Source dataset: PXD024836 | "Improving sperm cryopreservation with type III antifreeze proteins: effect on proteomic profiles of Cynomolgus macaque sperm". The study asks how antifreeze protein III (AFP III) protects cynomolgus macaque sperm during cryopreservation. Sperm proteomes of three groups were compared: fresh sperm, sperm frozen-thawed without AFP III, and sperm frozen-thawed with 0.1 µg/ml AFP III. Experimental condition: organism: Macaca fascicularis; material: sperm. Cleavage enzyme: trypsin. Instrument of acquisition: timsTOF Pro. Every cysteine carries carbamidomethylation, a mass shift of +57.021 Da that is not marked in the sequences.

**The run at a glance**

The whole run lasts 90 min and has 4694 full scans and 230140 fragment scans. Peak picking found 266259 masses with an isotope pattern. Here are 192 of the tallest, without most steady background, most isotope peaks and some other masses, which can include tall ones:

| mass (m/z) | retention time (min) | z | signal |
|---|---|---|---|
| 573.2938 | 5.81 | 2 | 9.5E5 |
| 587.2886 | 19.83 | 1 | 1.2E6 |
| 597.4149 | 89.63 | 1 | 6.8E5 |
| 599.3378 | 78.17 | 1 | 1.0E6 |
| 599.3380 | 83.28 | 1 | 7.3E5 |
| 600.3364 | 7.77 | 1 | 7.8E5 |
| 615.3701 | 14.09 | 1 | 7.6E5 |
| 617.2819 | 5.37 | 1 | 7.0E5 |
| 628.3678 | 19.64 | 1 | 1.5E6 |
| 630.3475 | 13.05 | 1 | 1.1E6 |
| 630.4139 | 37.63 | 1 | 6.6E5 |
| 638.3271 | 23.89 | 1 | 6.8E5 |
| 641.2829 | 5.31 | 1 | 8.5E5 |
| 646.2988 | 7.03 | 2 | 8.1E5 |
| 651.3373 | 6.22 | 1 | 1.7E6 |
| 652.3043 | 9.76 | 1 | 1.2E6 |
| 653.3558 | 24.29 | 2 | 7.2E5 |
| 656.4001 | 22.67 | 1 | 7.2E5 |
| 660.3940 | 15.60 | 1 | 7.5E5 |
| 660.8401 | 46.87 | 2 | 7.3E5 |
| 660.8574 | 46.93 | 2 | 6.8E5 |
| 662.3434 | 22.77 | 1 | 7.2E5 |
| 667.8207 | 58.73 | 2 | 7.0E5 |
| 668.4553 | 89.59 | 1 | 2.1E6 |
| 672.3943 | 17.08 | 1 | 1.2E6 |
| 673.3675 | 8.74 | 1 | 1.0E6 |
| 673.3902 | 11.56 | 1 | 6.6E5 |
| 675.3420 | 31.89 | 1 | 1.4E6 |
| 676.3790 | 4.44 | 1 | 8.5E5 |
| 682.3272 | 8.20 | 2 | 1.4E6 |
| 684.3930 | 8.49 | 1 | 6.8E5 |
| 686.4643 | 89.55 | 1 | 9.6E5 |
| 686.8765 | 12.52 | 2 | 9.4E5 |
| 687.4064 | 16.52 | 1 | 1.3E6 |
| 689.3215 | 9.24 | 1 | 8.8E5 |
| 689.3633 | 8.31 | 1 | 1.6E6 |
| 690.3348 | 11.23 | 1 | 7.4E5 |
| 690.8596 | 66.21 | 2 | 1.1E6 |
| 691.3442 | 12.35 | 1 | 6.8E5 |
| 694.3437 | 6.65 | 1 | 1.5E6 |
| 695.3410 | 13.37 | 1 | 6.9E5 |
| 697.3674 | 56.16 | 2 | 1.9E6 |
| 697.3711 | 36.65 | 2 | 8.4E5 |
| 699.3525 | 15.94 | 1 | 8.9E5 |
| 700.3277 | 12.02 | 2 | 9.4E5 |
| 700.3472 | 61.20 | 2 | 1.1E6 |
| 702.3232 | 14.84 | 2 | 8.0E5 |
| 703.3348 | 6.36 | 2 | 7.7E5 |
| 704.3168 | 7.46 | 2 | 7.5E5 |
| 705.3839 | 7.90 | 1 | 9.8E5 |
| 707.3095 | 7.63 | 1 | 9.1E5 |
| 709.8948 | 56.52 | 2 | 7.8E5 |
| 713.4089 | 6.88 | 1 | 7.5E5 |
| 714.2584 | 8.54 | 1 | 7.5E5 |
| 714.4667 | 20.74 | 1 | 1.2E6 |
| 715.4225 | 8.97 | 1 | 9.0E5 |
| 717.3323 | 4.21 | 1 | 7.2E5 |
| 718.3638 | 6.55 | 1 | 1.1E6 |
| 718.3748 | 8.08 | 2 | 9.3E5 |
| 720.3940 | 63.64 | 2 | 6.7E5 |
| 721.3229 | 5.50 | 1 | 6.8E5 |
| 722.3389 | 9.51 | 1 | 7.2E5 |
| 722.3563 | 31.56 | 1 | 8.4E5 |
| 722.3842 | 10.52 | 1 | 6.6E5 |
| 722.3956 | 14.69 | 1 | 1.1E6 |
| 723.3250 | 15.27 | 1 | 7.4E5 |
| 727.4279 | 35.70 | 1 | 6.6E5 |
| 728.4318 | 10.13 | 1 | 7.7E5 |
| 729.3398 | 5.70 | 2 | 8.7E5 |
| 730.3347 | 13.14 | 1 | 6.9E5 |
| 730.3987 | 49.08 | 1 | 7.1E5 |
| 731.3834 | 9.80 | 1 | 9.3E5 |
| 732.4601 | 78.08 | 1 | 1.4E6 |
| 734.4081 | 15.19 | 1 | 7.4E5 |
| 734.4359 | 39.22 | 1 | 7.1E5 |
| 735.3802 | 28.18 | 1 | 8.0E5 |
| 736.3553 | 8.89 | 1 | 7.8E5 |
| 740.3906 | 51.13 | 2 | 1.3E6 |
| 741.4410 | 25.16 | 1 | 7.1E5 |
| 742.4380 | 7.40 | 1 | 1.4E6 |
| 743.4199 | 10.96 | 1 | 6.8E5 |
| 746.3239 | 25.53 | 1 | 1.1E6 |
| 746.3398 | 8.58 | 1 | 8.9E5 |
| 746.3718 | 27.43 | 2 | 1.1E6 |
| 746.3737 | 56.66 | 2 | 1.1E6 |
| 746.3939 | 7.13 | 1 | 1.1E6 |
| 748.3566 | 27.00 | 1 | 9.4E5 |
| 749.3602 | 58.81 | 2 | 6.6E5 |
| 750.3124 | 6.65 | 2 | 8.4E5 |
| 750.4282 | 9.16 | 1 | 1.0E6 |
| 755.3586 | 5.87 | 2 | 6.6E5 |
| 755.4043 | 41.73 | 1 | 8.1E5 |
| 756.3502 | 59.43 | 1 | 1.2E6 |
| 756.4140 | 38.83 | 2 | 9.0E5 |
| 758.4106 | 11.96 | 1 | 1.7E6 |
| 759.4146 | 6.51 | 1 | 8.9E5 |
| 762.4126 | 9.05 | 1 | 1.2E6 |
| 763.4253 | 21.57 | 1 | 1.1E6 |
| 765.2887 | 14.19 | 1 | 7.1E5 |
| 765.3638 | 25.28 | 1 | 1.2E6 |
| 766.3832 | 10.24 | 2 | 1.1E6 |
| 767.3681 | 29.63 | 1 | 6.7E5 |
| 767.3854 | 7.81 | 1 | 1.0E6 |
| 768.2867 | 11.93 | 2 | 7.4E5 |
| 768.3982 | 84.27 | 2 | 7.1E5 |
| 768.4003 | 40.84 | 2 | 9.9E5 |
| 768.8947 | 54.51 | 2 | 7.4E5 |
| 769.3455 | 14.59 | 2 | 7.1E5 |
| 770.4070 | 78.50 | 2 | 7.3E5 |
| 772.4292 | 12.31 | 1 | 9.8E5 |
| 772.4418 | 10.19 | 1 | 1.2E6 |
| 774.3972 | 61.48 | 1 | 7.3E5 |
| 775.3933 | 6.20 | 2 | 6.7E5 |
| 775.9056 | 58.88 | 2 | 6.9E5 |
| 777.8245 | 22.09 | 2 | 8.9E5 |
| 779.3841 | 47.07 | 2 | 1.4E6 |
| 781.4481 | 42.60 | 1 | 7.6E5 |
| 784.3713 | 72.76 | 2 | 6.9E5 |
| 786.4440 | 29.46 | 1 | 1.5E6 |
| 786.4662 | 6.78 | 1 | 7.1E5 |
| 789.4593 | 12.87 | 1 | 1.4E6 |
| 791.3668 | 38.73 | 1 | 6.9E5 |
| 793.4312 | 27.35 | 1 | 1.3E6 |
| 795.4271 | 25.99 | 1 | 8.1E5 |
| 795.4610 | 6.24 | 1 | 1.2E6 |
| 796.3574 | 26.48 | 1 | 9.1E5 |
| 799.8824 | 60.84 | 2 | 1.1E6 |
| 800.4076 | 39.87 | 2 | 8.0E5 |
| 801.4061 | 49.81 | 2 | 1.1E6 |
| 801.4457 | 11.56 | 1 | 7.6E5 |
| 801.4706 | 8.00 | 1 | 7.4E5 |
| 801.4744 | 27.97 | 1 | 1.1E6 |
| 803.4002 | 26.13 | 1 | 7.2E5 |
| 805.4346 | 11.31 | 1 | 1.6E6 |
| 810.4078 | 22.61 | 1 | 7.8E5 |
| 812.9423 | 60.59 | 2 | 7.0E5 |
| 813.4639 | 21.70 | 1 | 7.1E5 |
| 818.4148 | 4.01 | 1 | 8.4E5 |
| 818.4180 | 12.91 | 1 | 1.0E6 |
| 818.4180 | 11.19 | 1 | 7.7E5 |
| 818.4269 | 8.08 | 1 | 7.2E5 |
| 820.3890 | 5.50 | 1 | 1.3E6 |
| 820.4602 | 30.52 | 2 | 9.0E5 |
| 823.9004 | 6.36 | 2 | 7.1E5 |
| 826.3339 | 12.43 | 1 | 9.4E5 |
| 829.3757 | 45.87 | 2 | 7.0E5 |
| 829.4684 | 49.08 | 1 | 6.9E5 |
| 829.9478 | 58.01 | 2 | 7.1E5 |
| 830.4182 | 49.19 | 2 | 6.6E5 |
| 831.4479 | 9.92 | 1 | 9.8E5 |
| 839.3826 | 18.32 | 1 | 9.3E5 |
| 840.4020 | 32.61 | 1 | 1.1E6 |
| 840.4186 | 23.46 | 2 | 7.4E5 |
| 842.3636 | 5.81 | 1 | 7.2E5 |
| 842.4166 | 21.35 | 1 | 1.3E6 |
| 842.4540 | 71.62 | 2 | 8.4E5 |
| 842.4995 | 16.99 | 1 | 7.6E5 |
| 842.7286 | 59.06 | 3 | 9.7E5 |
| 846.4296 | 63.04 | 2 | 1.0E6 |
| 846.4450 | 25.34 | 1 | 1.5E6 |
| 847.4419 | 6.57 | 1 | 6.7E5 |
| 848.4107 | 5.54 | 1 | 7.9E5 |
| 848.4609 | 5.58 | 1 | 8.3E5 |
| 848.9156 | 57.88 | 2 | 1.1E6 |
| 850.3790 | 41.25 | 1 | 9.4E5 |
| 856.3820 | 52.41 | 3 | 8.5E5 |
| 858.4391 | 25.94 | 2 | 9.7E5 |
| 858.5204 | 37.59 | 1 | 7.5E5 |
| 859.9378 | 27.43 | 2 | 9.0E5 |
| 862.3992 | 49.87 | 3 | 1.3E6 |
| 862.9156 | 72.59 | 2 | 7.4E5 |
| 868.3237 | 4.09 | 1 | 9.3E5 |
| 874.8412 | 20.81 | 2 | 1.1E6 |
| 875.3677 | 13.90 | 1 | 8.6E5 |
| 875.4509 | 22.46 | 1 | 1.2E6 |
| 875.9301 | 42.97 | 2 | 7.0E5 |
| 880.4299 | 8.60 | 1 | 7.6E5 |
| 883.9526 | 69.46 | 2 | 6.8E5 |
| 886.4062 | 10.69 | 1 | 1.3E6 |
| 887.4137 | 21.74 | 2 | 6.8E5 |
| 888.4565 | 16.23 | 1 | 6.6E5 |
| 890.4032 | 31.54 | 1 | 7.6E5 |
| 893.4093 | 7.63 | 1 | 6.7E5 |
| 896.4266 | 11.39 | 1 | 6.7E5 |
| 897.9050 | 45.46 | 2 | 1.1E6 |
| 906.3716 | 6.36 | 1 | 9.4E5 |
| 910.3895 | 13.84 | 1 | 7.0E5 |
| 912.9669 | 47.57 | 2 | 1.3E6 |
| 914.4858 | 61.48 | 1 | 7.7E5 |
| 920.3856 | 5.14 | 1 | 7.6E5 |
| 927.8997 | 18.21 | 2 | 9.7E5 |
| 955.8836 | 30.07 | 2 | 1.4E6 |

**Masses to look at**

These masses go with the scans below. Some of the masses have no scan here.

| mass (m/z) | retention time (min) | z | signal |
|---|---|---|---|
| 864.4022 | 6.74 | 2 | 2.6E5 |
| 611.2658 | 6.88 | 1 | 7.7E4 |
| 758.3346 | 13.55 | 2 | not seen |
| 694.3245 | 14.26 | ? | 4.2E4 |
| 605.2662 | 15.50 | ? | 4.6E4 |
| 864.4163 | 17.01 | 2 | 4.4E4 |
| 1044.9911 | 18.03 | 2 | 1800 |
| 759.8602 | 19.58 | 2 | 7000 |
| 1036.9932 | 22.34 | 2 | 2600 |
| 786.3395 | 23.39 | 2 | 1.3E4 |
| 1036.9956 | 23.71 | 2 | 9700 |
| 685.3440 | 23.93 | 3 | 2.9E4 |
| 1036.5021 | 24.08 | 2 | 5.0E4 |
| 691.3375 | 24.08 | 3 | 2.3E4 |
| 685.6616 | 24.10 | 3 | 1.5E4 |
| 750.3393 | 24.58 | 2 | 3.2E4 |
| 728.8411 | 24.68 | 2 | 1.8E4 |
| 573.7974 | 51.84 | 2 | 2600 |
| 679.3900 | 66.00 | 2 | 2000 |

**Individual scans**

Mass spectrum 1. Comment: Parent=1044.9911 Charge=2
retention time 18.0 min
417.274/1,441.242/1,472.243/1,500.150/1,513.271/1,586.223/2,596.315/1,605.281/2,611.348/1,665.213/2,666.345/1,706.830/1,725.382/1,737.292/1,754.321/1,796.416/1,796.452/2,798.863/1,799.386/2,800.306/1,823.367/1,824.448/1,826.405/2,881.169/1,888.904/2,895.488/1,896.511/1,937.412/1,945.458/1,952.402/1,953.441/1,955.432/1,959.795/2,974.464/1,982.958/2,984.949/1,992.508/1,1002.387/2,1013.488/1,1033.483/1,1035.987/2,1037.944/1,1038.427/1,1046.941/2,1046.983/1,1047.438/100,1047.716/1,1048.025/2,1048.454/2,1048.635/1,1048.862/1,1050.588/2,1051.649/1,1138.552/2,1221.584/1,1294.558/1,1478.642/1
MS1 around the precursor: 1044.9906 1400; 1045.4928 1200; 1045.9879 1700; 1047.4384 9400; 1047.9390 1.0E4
Assignment: AIQQGINAVNQEAM(+15.99)N(+0.98)NTQK (confidence 40%); or AIQQGINAVNQEAM(+15.99)NN(+0.98)TQK (confidence 30%); or AIQQGINAVNQEAM(+15.99)NNTQ(+0.98)K (confidence 15%); or other (confidence 15%)
Same sequence; the site is what is uncertain.
Ions assigned for the first candidate:
- y_5, 605.281
- y_7, 823.367
- y_8, 952.402
- y_13, 1478.642
- y_16++, 888.904
- b_4, 441.242
- b_6, 611.348
- b_7, 725.382
- b_8, 796.416
- b_9, 895.488
- y_4-H2O, 472.243
- b_10-NH3, 992.508
- precursor-H2O++, 1035.987

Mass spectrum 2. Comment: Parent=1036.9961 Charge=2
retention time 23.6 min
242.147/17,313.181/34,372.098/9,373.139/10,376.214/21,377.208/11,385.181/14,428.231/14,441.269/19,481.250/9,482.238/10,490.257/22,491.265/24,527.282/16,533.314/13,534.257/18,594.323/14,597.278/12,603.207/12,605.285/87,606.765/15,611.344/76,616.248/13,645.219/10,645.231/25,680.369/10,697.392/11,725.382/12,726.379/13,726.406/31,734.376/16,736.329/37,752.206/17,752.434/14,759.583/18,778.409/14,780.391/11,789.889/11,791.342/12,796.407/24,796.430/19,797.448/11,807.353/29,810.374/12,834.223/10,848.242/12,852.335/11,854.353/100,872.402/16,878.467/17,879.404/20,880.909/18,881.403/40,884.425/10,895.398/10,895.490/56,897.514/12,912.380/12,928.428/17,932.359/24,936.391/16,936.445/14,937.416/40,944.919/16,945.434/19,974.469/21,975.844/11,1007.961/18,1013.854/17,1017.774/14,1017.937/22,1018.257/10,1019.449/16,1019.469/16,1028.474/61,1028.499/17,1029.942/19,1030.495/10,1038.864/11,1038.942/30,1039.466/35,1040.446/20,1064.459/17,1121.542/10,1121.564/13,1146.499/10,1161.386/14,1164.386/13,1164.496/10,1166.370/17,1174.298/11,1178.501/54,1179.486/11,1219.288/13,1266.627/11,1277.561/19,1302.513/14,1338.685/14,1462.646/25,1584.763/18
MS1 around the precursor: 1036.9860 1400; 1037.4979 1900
Assignment: AIQQGINAVNQEAMN(+0.98)NTQK (confidence 95%); or AIQQGINAVNQEAMNN(+0.98)TQK (confidence 5%)
Same sequence; the site is what is uncertain.
Ions assigned for the first candidate:
- y_3, 376.214
- y_4, 490.257
- y_5, 605.285
- y_6, 736.329
- y_7, 807.353
- y_8, 936.391
- y_9, 1064.459
- y_10, 1178.501
- y_11, 1277.561
- y_13, 1462.646
- y_16++, 880.909
- y_17++, 944.919
- b_3, 313.181
- b_6, 611.344
- b_7, 725.382
- b_8, 796.430
- b_9, 895.490
- b_12, 1266.627
- y_16-NH3++, 872.402
- b_6-NH3, 594.323
- b_8-H2O, 778.409
- b_9-NH3, 878.467
- a_7, 697.392
- precursor-NH3++, 1028.499

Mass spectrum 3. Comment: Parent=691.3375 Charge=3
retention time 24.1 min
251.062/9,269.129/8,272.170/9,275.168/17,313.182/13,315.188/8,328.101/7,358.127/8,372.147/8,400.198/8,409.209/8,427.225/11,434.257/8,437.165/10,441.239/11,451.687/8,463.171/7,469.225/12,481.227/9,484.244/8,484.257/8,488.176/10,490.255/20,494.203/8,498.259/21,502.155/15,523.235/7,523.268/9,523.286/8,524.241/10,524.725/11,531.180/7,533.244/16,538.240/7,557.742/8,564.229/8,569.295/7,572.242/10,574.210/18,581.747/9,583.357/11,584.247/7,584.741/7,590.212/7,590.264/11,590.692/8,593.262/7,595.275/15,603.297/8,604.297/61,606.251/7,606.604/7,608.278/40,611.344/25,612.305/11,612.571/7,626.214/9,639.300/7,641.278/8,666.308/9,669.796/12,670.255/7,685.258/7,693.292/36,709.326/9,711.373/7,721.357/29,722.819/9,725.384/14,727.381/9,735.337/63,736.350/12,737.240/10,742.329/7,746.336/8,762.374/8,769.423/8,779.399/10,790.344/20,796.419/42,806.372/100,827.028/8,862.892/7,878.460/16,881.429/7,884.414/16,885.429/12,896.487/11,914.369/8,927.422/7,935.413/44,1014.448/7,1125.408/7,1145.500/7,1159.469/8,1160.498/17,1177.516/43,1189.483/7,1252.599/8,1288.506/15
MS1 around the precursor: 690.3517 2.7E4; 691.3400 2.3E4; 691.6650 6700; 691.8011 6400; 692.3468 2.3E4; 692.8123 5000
Compared with scan 2, this peptide measures about 0.99 Da lighter. Recurring here: scan 2's b_3, b_6, b_7, b_8 and y_4. Moved by the same mass: that scan's y_5 to 604.297, y_6 to 735.337, y_7 to 806.372, y_8 to 935.413, y_10 to 1177.516.
Assignment: AIQQGINAVNQEAMNNTQK (confidence 99%)
Ions assigned:
- y_2, 275.168
- y_4, 490.255
- y_5, 604.297
- y_6, 735.337
- y_7, 806.372
- y_8, 935.413
- y_10, 1177.516
- b_3, 313.182
- b_4, 441.239
- b_5, 498.259
- b_6, 611.344
- b_7, 725.384
- b_8, 796.419
- y_9-H2O++, 523.235
- y_10-NH3, 1160.498
- y_13-NH3++, 722.819
- b_5-NH3, 481.227
- b_8-NH3, 779.399
- b_9-NH3, 878.460
- internal NQE, 372.147
- internal IQQG, 427.225

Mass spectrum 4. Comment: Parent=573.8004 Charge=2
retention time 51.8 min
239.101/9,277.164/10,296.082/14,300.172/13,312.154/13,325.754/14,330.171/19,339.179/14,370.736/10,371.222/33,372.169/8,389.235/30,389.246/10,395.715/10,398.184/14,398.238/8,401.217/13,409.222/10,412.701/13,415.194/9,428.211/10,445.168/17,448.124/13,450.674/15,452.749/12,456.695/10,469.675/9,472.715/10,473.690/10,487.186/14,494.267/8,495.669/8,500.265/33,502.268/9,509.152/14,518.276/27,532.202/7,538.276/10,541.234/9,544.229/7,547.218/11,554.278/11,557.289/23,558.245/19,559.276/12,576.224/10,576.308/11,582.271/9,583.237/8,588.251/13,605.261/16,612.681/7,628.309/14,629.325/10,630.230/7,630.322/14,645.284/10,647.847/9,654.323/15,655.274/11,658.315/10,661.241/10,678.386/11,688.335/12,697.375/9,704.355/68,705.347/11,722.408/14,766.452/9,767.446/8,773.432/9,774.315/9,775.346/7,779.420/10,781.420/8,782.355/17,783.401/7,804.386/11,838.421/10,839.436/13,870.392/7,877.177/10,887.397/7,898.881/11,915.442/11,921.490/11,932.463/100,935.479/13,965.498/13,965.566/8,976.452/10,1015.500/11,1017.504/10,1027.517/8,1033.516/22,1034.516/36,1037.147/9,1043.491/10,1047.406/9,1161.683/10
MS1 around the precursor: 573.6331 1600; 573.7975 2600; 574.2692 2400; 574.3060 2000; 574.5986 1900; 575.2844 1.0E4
Assignment: LTDIWEELK (confidence 99%)
Ions assigned:
- y_3, 389.235
- y_4, 518.276
- y_5, 704.355
- y_6++, 409.222
- y_7, 932.463
- y_8, 1033.516
- b_5, 629.325
- b_7, 887.397
- y_3-H2O, 371.222
- y_4-H2O, 500.265
- y_7-NH3, 915.442
- y_8-H2O, 1015.500
- b_3-H2O, 312.154
- internal DIW, 415.194
- internal WEE, 445.168

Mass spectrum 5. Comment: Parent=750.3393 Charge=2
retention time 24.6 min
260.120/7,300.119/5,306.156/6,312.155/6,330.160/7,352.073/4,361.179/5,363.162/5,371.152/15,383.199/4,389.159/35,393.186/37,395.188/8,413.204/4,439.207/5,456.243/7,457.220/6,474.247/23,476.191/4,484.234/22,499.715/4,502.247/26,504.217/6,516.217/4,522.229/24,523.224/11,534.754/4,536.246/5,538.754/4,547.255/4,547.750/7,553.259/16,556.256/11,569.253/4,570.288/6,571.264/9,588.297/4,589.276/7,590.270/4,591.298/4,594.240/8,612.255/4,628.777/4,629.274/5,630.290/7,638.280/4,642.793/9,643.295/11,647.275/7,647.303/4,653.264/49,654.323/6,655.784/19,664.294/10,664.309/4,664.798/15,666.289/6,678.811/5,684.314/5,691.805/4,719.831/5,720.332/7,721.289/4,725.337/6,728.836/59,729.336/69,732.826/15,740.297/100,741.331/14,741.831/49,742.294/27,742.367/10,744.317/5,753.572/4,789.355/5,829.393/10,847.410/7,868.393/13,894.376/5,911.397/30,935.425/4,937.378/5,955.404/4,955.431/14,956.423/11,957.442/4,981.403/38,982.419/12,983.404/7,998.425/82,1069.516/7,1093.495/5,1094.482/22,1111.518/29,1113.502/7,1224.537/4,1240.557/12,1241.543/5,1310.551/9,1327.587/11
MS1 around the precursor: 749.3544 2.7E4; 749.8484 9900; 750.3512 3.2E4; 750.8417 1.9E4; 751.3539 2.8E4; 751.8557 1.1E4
Assignment: TASELSK(+43.01)SMESMR (confidence 90%)
Ions assigned:
- y_2, 306.156
- y_3, 393.186
- y_4, 522.229
- y_5, 653.264
- y_6, 740.297
- y_7, 911.397
- y_8, 998.425
- y_8++, 499.715
- y_9, 1111.518
- y_9++, 556.256
- y_10, 1240.557
- y_11, 1327.587
- y_11++, 664.309
- b_3, 260.120
- b_4, 389.159
- b_5, 502.247
- b_6, 589.276
- b_8, 847.410
- y_4-H2O, 504.217
- y_7-NH3, 894.376
- y_8-NH3, 981.403
- y_9-H2O, 1093.495
- y_9-NH3, 1094.482
- y_9-H2O++, 547.255
- y_9-NH3++, 547.750
- y_10-NH3++, 612.255
- y_11-NH3, 1310.551
- y_11-NH3++, 655.784
- b_4-H2O, 371.152
- b_5-H2O, 484.234
- b_6-H2O, 571.264
- b_7-H2O, 742.367
- b_8-H2O, 829.393
- a_5, 474.247
- precursor-H2O++, 741.331
- precursor-NH3++, 741.831
- internal SEL, 330.160

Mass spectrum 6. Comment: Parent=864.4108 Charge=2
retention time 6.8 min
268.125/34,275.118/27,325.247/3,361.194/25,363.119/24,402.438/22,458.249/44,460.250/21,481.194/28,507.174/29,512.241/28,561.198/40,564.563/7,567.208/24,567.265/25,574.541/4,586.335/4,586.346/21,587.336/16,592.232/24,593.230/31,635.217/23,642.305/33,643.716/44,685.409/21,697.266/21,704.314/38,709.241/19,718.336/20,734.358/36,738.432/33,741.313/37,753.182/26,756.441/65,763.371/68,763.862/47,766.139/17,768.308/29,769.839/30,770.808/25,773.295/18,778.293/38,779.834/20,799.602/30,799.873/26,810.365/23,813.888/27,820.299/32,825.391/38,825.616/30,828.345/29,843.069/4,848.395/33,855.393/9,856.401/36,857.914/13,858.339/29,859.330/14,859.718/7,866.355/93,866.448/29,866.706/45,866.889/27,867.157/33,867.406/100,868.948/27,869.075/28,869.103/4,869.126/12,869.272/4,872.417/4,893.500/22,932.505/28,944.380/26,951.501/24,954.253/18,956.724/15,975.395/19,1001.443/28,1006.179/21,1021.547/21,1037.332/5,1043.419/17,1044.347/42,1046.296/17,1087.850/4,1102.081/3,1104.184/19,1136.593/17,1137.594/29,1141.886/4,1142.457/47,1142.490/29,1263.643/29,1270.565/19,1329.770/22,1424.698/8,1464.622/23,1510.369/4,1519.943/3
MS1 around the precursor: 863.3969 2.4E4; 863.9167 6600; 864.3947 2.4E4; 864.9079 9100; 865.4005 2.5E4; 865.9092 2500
Assignment: TTTCQDAGHAVKPWR (confidence 99%)
Ions assigned:
- y_2, 361.194
- y_3, 458.249
- y_4, 586.346
- y_5, 685.409
- y_6, 756.441
- y_7, 893.500
- y_9, 1021.547
- y_10, 1136.593
- y_12, 1424.698
- y_13++, 763.371
- y_14++, 813.888
- b_5, 592.232
- b_7, 778.293
- b_10, 1043.419
- b_11, 1142.490
- b_12, 1270.565
- y_12-NH3++, 704.314
- precursor-H2O++, 855.393

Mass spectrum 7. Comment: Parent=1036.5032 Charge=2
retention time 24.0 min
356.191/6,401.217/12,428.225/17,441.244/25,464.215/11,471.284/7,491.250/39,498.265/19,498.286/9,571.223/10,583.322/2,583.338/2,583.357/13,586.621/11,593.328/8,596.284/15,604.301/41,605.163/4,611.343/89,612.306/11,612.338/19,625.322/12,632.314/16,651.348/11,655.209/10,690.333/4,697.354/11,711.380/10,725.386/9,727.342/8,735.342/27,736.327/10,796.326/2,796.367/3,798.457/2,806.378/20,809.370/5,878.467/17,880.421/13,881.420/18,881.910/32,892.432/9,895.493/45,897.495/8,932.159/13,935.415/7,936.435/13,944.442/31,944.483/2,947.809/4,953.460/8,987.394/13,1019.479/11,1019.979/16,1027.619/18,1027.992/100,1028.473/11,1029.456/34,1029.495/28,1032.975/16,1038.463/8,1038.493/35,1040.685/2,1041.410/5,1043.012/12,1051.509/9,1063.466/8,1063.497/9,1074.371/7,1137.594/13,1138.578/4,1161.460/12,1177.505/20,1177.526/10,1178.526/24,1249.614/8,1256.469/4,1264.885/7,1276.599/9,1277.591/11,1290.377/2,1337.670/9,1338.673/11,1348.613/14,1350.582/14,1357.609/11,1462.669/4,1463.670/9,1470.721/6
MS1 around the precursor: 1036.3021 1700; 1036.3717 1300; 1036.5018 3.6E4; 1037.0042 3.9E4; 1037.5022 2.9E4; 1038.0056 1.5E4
The same neutral mass as scan 3, in a different charge state and at about the same time. The peaks in common include that scan's b_5, b_6, b_7, y_5, y_6, y_7, y_8 and y_10.
Assignment: AIQQGINAVNQEAMNNTQK (confidence 99%)
Ions assigned:
- y_5, 604.301
- y_6, 735.342
- y_7, 806.378
- y_8, 935.415
- y_9, 1063.497
- y_10, 1177.526
- y_11, 1276.599
- y_16++, 880.421
- y_17++, 944.442
- b_4, 441.244
- b_5, 498.265
- b_6, 611.343
- b_7, 725.386
- b_9, 895.493
- b_11, 1137.594
- b_13, 1337.670
- b_6-H2O, 593.328
- b_9-NH3, 878.467
- b_12-NH3, 1249.614
- a_6, 583.357
- precursor-NH3++, 1027.992
- internal GINA, 356.191
- b_13 isotope, 1338.673

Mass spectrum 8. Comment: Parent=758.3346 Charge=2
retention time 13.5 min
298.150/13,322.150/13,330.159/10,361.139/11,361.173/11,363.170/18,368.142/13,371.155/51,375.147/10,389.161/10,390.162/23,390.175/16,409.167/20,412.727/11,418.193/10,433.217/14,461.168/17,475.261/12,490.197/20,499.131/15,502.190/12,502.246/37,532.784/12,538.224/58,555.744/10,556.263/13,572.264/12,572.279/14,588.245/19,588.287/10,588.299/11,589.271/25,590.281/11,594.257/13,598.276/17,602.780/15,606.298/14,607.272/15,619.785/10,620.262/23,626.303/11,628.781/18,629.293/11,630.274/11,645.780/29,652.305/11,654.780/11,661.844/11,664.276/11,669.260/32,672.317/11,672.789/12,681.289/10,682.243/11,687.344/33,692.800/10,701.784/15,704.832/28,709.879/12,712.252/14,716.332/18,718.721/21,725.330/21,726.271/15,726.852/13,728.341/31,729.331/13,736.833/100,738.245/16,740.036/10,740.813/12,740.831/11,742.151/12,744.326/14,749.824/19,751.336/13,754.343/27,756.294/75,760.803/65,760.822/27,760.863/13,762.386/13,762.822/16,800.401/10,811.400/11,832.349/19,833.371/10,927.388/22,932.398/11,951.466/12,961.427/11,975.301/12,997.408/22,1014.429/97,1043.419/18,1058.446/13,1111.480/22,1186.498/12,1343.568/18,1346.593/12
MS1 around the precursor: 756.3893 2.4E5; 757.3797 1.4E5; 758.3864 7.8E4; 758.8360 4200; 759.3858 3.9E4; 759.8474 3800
Against scan 5, the neutral mass is about 15.99 Da heavier. Shared peaks include that scan's b_4, b_5 and b_6. Moved by the same mass: scan 5's y_2 to 322.150, y_4 to 538.224, y_5 to 669.260, y_6 to 756.294, y_7 to 927.388.
Assignment: TASELSK(+43.01)SMESM(+15.99)R (confidence 90%)
Ions assigned:
- y_2, 322.150
- y_4, 538.224
- y_5, 669.260
- y_6, 756.294
- y_7, 927.388
- y_8, 1014.429
- y_10++, 628.781
- y_11, 1343.568
- b_4, 389.161
- b_5, 502.246
- b_6, 589.271
- y_8-NH3, 997.408
- y_9-NH3++, 555.744
- y_10-H2O++, 619.785
- y_10-NH3++, 620.262
- b_4-H2O, 371.155
- b_9-NH3, 961.427
- precursor-NH3++, 749.824
- internal K(+43.01)SM, 390.175

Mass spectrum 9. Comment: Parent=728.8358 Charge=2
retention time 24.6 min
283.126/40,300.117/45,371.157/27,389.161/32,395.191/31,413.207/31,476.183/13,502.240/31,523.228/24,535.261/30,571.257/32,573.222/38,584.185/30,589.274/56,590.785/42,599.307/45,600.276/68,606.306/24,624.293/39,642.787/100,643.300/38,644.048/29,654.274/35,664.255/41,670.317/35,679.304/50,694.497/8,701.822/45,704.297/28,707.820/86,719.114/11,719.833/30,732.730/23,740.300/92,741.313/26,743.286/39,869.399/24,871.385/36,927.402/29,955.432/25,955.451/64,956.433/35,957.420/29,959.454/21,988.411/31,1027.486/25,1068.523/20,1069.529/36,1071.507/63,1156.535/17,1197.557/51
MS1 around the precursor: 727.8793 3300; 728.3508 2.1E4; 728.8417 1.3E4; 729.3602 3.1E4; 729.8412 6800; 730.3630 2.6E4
Against scan 5, this peptide measures about 43.01 Da lighter. The peaks in common include that scan's b_4, b_5, b_6 and y_6. Shifted by that mass: scan 5's y_8 to 955.432, y_9 to 1068.523, y_10 to 1197.557.
Assignment: TASELSKSMESMR (confidence 99%)
Ions assigned:
- y_6, 740.300
- y_8, 955.432
- y_9, 1068.523
- y_10, 1197.557
- y_11++, 642.787
- b_4, 389.161
- b_5, 502.240
- b_6, 589.274
- b_4-H2O, 371.157
- b_6-H2O, 571.257
- precursor-H2O++, 719.833

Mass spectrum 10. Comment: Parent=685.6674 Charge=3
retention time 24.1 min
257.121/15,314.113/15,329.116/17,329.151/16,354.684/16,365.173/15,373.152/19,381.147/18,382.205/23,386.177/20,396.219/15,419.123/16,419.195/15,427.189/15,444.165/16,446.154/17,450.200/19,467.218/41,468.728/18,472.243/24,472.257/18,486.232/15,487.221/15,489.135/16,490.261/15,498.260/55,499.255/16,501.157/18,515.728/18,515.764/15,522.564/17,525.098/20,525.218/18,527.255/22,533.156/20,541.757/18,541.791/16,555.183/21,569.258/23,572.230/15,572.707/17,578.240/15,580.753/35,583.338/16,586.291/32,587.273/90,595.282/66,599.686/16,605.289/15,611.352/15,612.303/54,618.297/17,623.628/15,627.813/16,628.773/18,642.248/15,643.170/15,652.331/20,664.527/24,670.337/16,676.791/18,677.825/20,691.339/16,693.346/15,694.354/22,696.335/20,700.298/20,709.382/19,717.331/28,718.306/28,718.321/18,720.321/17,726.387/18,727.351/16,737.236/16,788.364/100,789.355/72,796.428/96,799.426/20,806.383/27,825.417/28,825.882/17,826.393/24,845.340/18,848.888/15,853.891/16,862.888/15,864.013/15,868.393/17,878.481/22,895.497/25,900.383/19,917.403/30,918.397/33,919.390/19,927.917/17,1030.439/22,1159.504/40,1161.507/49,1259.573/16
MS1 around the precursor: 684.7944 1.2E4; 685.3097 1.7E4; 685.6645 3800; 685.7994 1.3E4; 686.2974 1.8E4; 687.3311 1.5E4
Relative to scan 3, this peptide measures about 17.01 Da lighter. Shared peaks include scan 3's b_5, b_6, b_8 and y_4. Shifted by that mass: that scan's y_5 to 587.273, y_6 to 718.321, y_7 to 789.355, y_8 to 918.397.
Assignment: AIQQGINAVNQEAMN(-17.03)NTQK (confidence 65%); or other (confidence 35%)
Ions assigned:
- y_4, 490.261
- y_5, 587.273
- y_6, 718.321
- y_7, 789.355
- y_8, 918.397
- y_10++, 580.753
- y_11, 1259.573
- b_5, 498.260
- b_6, 611.352
- b_8, 796.428
- b_9, 895.497
- y_4-H2O, 472.257
- y_7-H2O++, 386.177
- y_8-H2O, 900.383
- b_9-NH3, 878.481

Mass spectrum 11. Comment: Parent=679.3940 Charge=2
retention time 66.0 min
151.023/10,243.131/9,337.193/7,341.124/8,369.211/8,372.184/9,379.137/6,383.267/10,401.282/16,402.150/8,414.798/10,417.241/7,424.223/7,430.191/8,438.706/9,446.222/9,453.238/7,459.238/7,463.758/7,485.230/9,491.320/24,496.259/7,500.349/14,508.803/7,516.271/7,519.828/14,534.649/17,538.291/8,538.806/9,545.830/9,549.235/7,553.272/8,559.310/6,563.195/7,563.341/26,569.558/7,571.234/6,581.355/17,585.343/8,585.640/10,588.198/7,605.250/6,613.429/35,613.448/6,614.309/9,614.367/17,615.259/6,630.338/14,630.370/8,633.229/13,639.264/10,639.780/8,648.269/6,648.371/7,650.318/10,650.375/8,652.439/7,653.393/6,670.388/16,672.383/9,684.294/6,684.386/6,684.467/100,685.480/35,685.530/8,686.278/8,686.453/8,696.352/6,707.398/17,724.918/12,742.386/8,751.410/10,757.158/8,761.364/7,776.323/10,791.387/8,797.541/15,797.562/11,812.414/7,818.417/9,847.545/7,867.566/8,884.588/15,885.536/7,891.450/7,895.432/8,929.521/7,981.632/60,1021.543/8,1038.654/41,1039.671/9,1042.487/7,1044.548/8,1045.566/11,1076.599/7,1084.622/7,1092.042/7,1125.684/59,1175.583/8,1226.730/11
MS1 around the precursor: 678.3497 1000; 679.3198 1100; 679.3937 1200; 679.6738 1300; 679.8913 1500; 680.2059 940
Assignment: MTSGPSLALVLLR (confidence 99%)
Ions assigned:
- y_3, 401.282
- y_4, 500.349
- y_5, 613.429
- y_6, 684.467
- y_8, 884.588
- y_9, 981.632
- y_9++, 491.320
- y_10, 1038.654
- y_10++, 519.828
- y_11, 1125.684
- y_11++, 563.341
- y_12, 1226.730
- precursor-H2O++, 670.388
- internal PSLA, 369.211
- internal PSLALV, 581.355

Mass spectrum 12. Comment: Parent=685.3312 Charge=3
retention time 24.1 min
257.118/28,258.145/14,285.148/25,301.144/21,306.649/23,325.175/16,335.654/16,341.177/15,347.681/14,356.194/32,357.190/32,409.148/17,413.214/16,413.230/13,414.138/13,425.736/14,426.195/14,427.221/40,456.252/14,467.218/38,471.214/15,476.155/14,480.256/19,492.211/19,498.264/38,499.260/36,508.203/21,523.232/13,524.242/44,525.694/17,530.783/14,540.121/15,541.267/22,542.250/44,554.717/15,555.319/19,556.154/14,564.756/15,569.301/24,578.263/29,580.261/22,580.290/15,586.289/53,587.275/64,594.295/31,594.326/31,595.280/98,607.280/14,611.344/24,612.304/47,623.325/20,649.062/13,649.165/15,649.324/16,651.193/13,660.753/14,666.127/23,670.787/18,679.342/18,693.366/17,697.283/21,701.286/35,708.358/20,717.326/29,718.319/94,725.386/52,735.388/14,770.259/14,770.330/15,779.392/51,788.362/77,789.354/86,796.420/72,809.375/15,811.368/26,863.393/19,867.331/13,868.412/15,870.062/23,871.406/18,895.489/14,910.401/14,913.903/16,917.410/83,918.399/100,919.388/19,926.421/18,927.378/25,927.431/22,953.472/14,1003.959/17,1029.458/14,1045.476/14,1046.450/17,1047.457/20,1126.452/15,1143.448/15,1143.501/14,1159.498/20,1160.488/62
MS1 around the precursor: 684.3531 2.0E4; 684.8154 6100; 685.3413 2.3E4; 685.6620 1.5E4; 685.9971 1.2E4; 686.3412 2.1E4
Against scan 3, this peptide measures about 18.02 Da lighter. The peaks in common include scan 3's b_5, b_6, b_7 and b_8. Shifted by that mass: that scan's y_5 to 586.289, y_6 to 717.326, y_7 to 788.362, y_8 to 917.410, y_10 to 1159.498.
Assignment: AIQQGINAVNQEAMNNT(-18.01)QK (confidence 85%); or other (confidence 15%)
Ions assigned:
- y_5, 586.289
- y_6, 717.326
- y_7, 788.362
- y_8, 917.410
- y_9, 1045.476
- y_9++, 523.232
- y_10, 1159.498
- y_10++, 580.261
- y_16++, 871.406
- b_5, 498.264
- b_6, 611.344
- b_7, 725.386
- b_8, 796.420
- b_9, 895.489
- y_2-NH3, 258.145
- y_3-NH3, 341.177
- y_17-H2O++, 926.421
- b_5-H2O, 480.256
- b_6-NH3, 594.326
- b_7-NH3, 708.358
- b_8-NH3, 779.392
- internal VNQE, 471.214

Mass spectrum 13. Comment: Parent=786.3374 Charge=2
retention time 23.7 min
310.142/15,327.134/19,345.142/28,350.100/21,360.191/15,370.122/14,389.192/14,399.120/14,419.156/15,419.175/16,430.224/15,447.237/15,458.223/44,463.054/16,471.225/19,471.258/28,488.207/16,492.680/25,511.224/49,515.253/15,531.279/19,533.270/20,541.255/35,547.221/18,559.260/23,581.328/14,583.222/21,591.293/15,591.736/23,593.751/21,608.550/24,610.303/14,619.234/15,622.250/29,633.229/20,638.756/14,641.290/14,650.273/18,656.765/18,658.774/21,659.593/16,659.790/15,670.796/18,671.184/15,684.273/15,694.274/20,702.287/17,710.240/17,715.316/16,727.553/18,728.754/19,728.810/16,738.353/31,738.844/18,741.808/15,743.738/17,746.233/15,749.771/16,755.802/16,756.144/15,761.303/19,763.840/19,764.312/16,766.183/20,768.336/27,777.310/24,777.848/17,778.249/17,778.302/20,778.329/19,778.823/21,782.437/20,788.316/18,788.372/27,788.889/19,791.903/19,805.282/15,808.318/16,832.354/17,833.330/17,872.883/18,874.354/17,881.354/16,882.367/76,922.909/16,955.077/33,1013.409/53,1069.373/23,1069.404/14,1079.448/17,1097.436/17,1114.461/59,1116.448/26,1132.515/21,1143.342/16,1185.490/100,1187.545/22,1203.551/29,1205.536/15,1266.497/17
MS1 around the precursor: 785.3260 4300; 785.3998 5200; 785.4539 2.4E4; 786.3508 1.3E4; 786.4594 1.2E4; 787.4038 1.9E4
Assignment: TGDIATMNEQGFCK (confidence 90%)
Ions assigned:
- y_4, 511.224
- y_6, 768.336
- y_7, 882.367
- y_8, 1013.409
- y_9, 1114.461
- y_10, 1185.490
- b_5, 458.223
- b_6, 559.260
- y_5-NH3, 622.250
- y_9-NH3, 1097.436
- y_11-NH3++, 641.290
- b_6-H2O, 541.255
- a_5, 430.224

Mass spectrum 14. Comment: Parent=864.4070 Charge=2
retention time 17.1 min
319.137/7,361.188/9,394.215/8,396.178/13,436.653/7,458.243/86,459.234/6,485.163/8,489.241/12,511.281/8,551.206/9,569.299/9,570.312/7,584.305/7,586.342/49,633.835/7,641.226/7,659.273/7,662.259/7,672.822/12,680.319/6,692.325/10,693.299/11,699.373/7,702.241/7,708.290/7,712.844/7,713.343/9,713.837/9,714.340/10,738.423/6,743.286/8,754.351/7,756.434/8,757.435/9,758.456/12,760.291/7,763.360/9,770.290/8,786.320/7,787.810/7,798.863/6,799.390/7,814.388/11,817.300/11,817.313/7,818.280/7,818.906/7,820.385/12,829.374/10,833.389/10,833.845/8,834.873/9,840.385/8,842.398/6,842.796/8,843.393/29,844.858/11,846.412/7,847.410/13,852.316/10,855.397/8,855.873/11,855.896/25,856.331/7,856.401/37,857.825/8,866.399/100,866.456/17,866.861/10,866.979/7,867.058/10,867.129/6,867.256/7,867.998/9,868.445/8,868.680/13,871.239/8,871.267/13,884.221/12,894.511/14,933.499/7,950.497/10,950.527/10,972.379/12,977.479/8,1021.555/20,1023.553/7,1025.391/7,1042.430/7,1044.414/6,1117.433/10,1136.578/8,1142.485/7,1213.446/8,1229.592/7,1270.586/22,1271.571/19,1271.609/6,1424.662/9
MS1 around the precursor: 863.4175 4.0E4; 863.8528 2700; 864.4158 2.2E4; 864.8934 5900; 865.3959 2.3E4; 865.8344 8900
The same precursor as scan 6, but 10 min later. Shared peaks include that scan's b_12, y_2, y_3, y_4, y_6, y_9, y_10 and y_13++.
Assignment: TTTCQDAGHAVKPWR (confidence 99%)
Ions assigned:
- y_2, 361.188
- y_3, 458.243
- y_4, 586.342
- y_6, 756.434
- y_8, 950.527
- y_9, 1021.555
- y_9++, 511.281
- y_10, 1136.578
- y_12, 1424.662
- y_12++, 712.844
- y_13++, 763.360
- b_9, 972.379
- b_11, 1142.485
- b_12, 1270.586
- y_8-NH3, 933.499
- y_13-H2O++, 754.351
- b_7-H2O, 760.291
- b_8-H2O, 817.313
- b_8-NH3, 818.280
- b_10-H2O, 1025.391
- precursor-H2O++, 855.397
- precursor-NH3++, 855.896
- y_12++ isotope, 713.343
- precursor-NH3++ isotope, 856.401

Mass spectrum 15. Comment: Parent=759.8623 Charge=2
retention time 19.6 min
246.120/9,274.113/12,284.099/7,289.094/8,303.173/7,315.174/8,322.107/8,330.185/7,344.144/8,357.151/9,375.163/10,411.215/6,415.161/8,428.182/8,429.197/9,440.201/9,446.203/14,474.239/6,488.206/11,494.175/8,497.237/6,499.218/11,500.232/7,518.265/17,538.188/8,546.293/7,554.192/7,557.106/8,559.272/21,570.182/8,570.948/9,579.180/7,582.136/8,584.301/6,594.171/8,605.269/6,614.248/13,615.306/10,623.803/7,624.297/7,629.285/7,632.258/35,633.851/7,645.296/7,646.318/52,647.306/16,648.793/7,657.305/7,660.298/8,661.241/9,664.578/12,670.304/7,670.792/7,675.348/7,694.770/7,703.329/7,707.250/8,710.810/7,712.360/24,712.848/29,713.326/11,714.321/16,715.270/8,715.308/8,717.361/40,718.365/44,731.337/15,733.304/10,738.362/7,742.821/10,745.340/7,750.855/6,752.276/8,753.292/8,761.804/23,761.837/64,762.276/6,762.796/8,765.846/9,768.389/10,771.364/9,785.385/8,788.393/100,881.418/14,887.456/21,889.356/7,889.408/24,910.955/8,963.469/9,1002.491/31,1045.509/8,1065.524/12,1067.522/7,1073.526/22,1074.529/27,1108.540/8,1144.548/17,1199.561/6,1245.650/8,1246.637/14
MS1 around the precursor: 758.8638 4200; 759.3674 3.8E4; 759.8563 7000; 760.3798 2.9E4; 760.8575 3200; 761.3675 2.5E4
Assignment: SWTAADVAAQNTQR (confidence 99%)
Ions assigned:
- y_2, 303.173
- y_4, 518.265
- y_5, 646.318
- y_6, 717.361
- y_7, 788.393
- y_8, 887.456
- y_9, 1002.491
- y_10, 1073.526
- y_11, 1144.548
- b_2, 274.113
- b_3, 375.163
- b_4, 446.203
- b_6, 632.258
- b_7, 731.337
- y_5-NH3, 629.285
- y_7-NH3, 771.364
- b_3-H2O, 357.151
- b_4-H2O, 428.182
- b_5-H2O, 499.218
- b_6-H2O, 614.248
- b_7-H2O, 713.326
- a_2, 246.120
- a_7, 703.329
- precursor-H2O++, 750.855
- y_10 isotope, 1074.529

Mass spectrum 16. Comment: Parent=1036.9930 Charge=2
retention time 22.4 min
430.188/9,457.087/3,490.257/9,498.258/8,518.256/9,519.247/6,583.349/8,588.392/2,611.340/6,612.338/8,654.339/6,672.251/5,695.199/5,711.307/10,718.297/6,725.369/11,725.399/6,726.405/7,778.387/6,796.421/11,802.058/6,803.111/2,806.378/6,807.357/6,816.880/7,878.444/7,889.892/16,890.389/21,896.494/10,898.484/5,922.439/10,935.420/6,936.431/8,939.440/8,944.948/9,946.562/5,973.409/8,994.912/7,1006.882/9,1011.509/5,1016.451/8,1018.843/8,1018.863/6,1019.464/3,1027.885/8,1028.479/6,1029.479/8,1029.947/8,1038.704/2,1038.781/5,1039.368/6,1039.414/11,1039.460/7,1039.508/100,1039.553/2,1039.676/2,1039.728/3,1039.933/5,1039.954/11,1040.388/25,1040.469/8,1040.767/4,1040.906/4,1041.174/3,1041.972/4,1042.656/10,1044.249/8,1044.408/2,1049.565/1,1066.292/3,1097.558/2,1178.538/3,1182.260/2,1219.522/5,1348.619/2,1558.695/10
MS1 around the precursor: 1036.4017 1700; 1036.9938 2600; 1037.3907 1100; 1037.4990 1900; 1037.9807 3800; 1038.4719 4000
Same precursor as scan 2. A modification may sit on another residue here, which would move the fragments between the two sites. Recurring here: that scan's b_6, b_7, b_8 and y_4.
Assignment: AIQQGINAVN(+0.98)QEAMNNTQK (confidence 60%); or AIQQGINAVNQ(+0.98)EAMNNTQK (confidence 35%)
Same sequence; the site is what is uncertain.
Ions assigned for the first candidate:
- y_4, 490.257
- y_7, 806.378
- y_8, 935.420
- y_12, 1348.619
- y_15++, 816.880
- y_17++, 944.948
- b_5, 498.258
- b_6, 611.340
- b_7, 725.399
- b_8, 796.421
- y_14-NH3, 1558.695
- y_17-NH3++, 936.431
- a_6, 583.349
- precursor-NH3++, 1028.479

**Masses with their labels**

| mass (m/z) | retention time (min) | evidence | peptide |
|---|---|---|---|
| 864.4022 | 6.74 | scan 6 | TTTCQDAGHAVKPWR |
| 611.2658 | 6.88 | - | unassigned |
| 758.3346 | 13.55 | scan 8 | TASELSK(+43.01)SMESM(+15.99)R |
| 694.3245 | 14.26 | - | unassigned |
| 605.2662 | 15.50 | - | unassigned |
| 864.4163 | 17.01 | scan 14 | TTTCQDAGHAVKPWR |
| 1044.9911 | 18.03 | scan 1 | AIQQGINAVNQEAM(+15.99)N(+0.98)NTQK (site uncertain) |
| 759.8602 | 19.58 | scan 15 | SWTAADVAAQNTQR |
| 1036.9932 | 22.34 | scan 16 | AIQQGINAVN(+0.98)QEAMNNTQK (site uncertain) |
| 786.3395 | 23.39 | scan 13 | TGDIATMNEQGFCK |
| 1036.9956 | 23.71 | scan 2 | AIQQGINAVNQEAMN(+0.98)NTQK (site uncertain) |
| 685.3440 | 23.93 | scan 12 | AIQQGINAVNQEAMNNT(-18.01)QK |
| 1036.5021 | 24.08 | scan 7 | AIQQGINAVNQEAMNNTQK |
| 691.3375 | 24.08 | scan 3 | AIQQGINAVNQEAMNNTQK |
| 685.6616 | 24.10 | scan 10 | AIQQGINAVNQEAMN(-17.03)NTQK (uncertain) |
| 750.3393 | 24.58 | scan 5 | TASELSK(+43.01)SMESMR |
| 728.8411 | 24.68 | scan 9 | TASELSKSMESMR |
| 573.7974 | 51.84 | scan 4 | LTDIWEELK |
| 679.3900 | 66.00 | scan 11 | MTSGPSLALVLLR |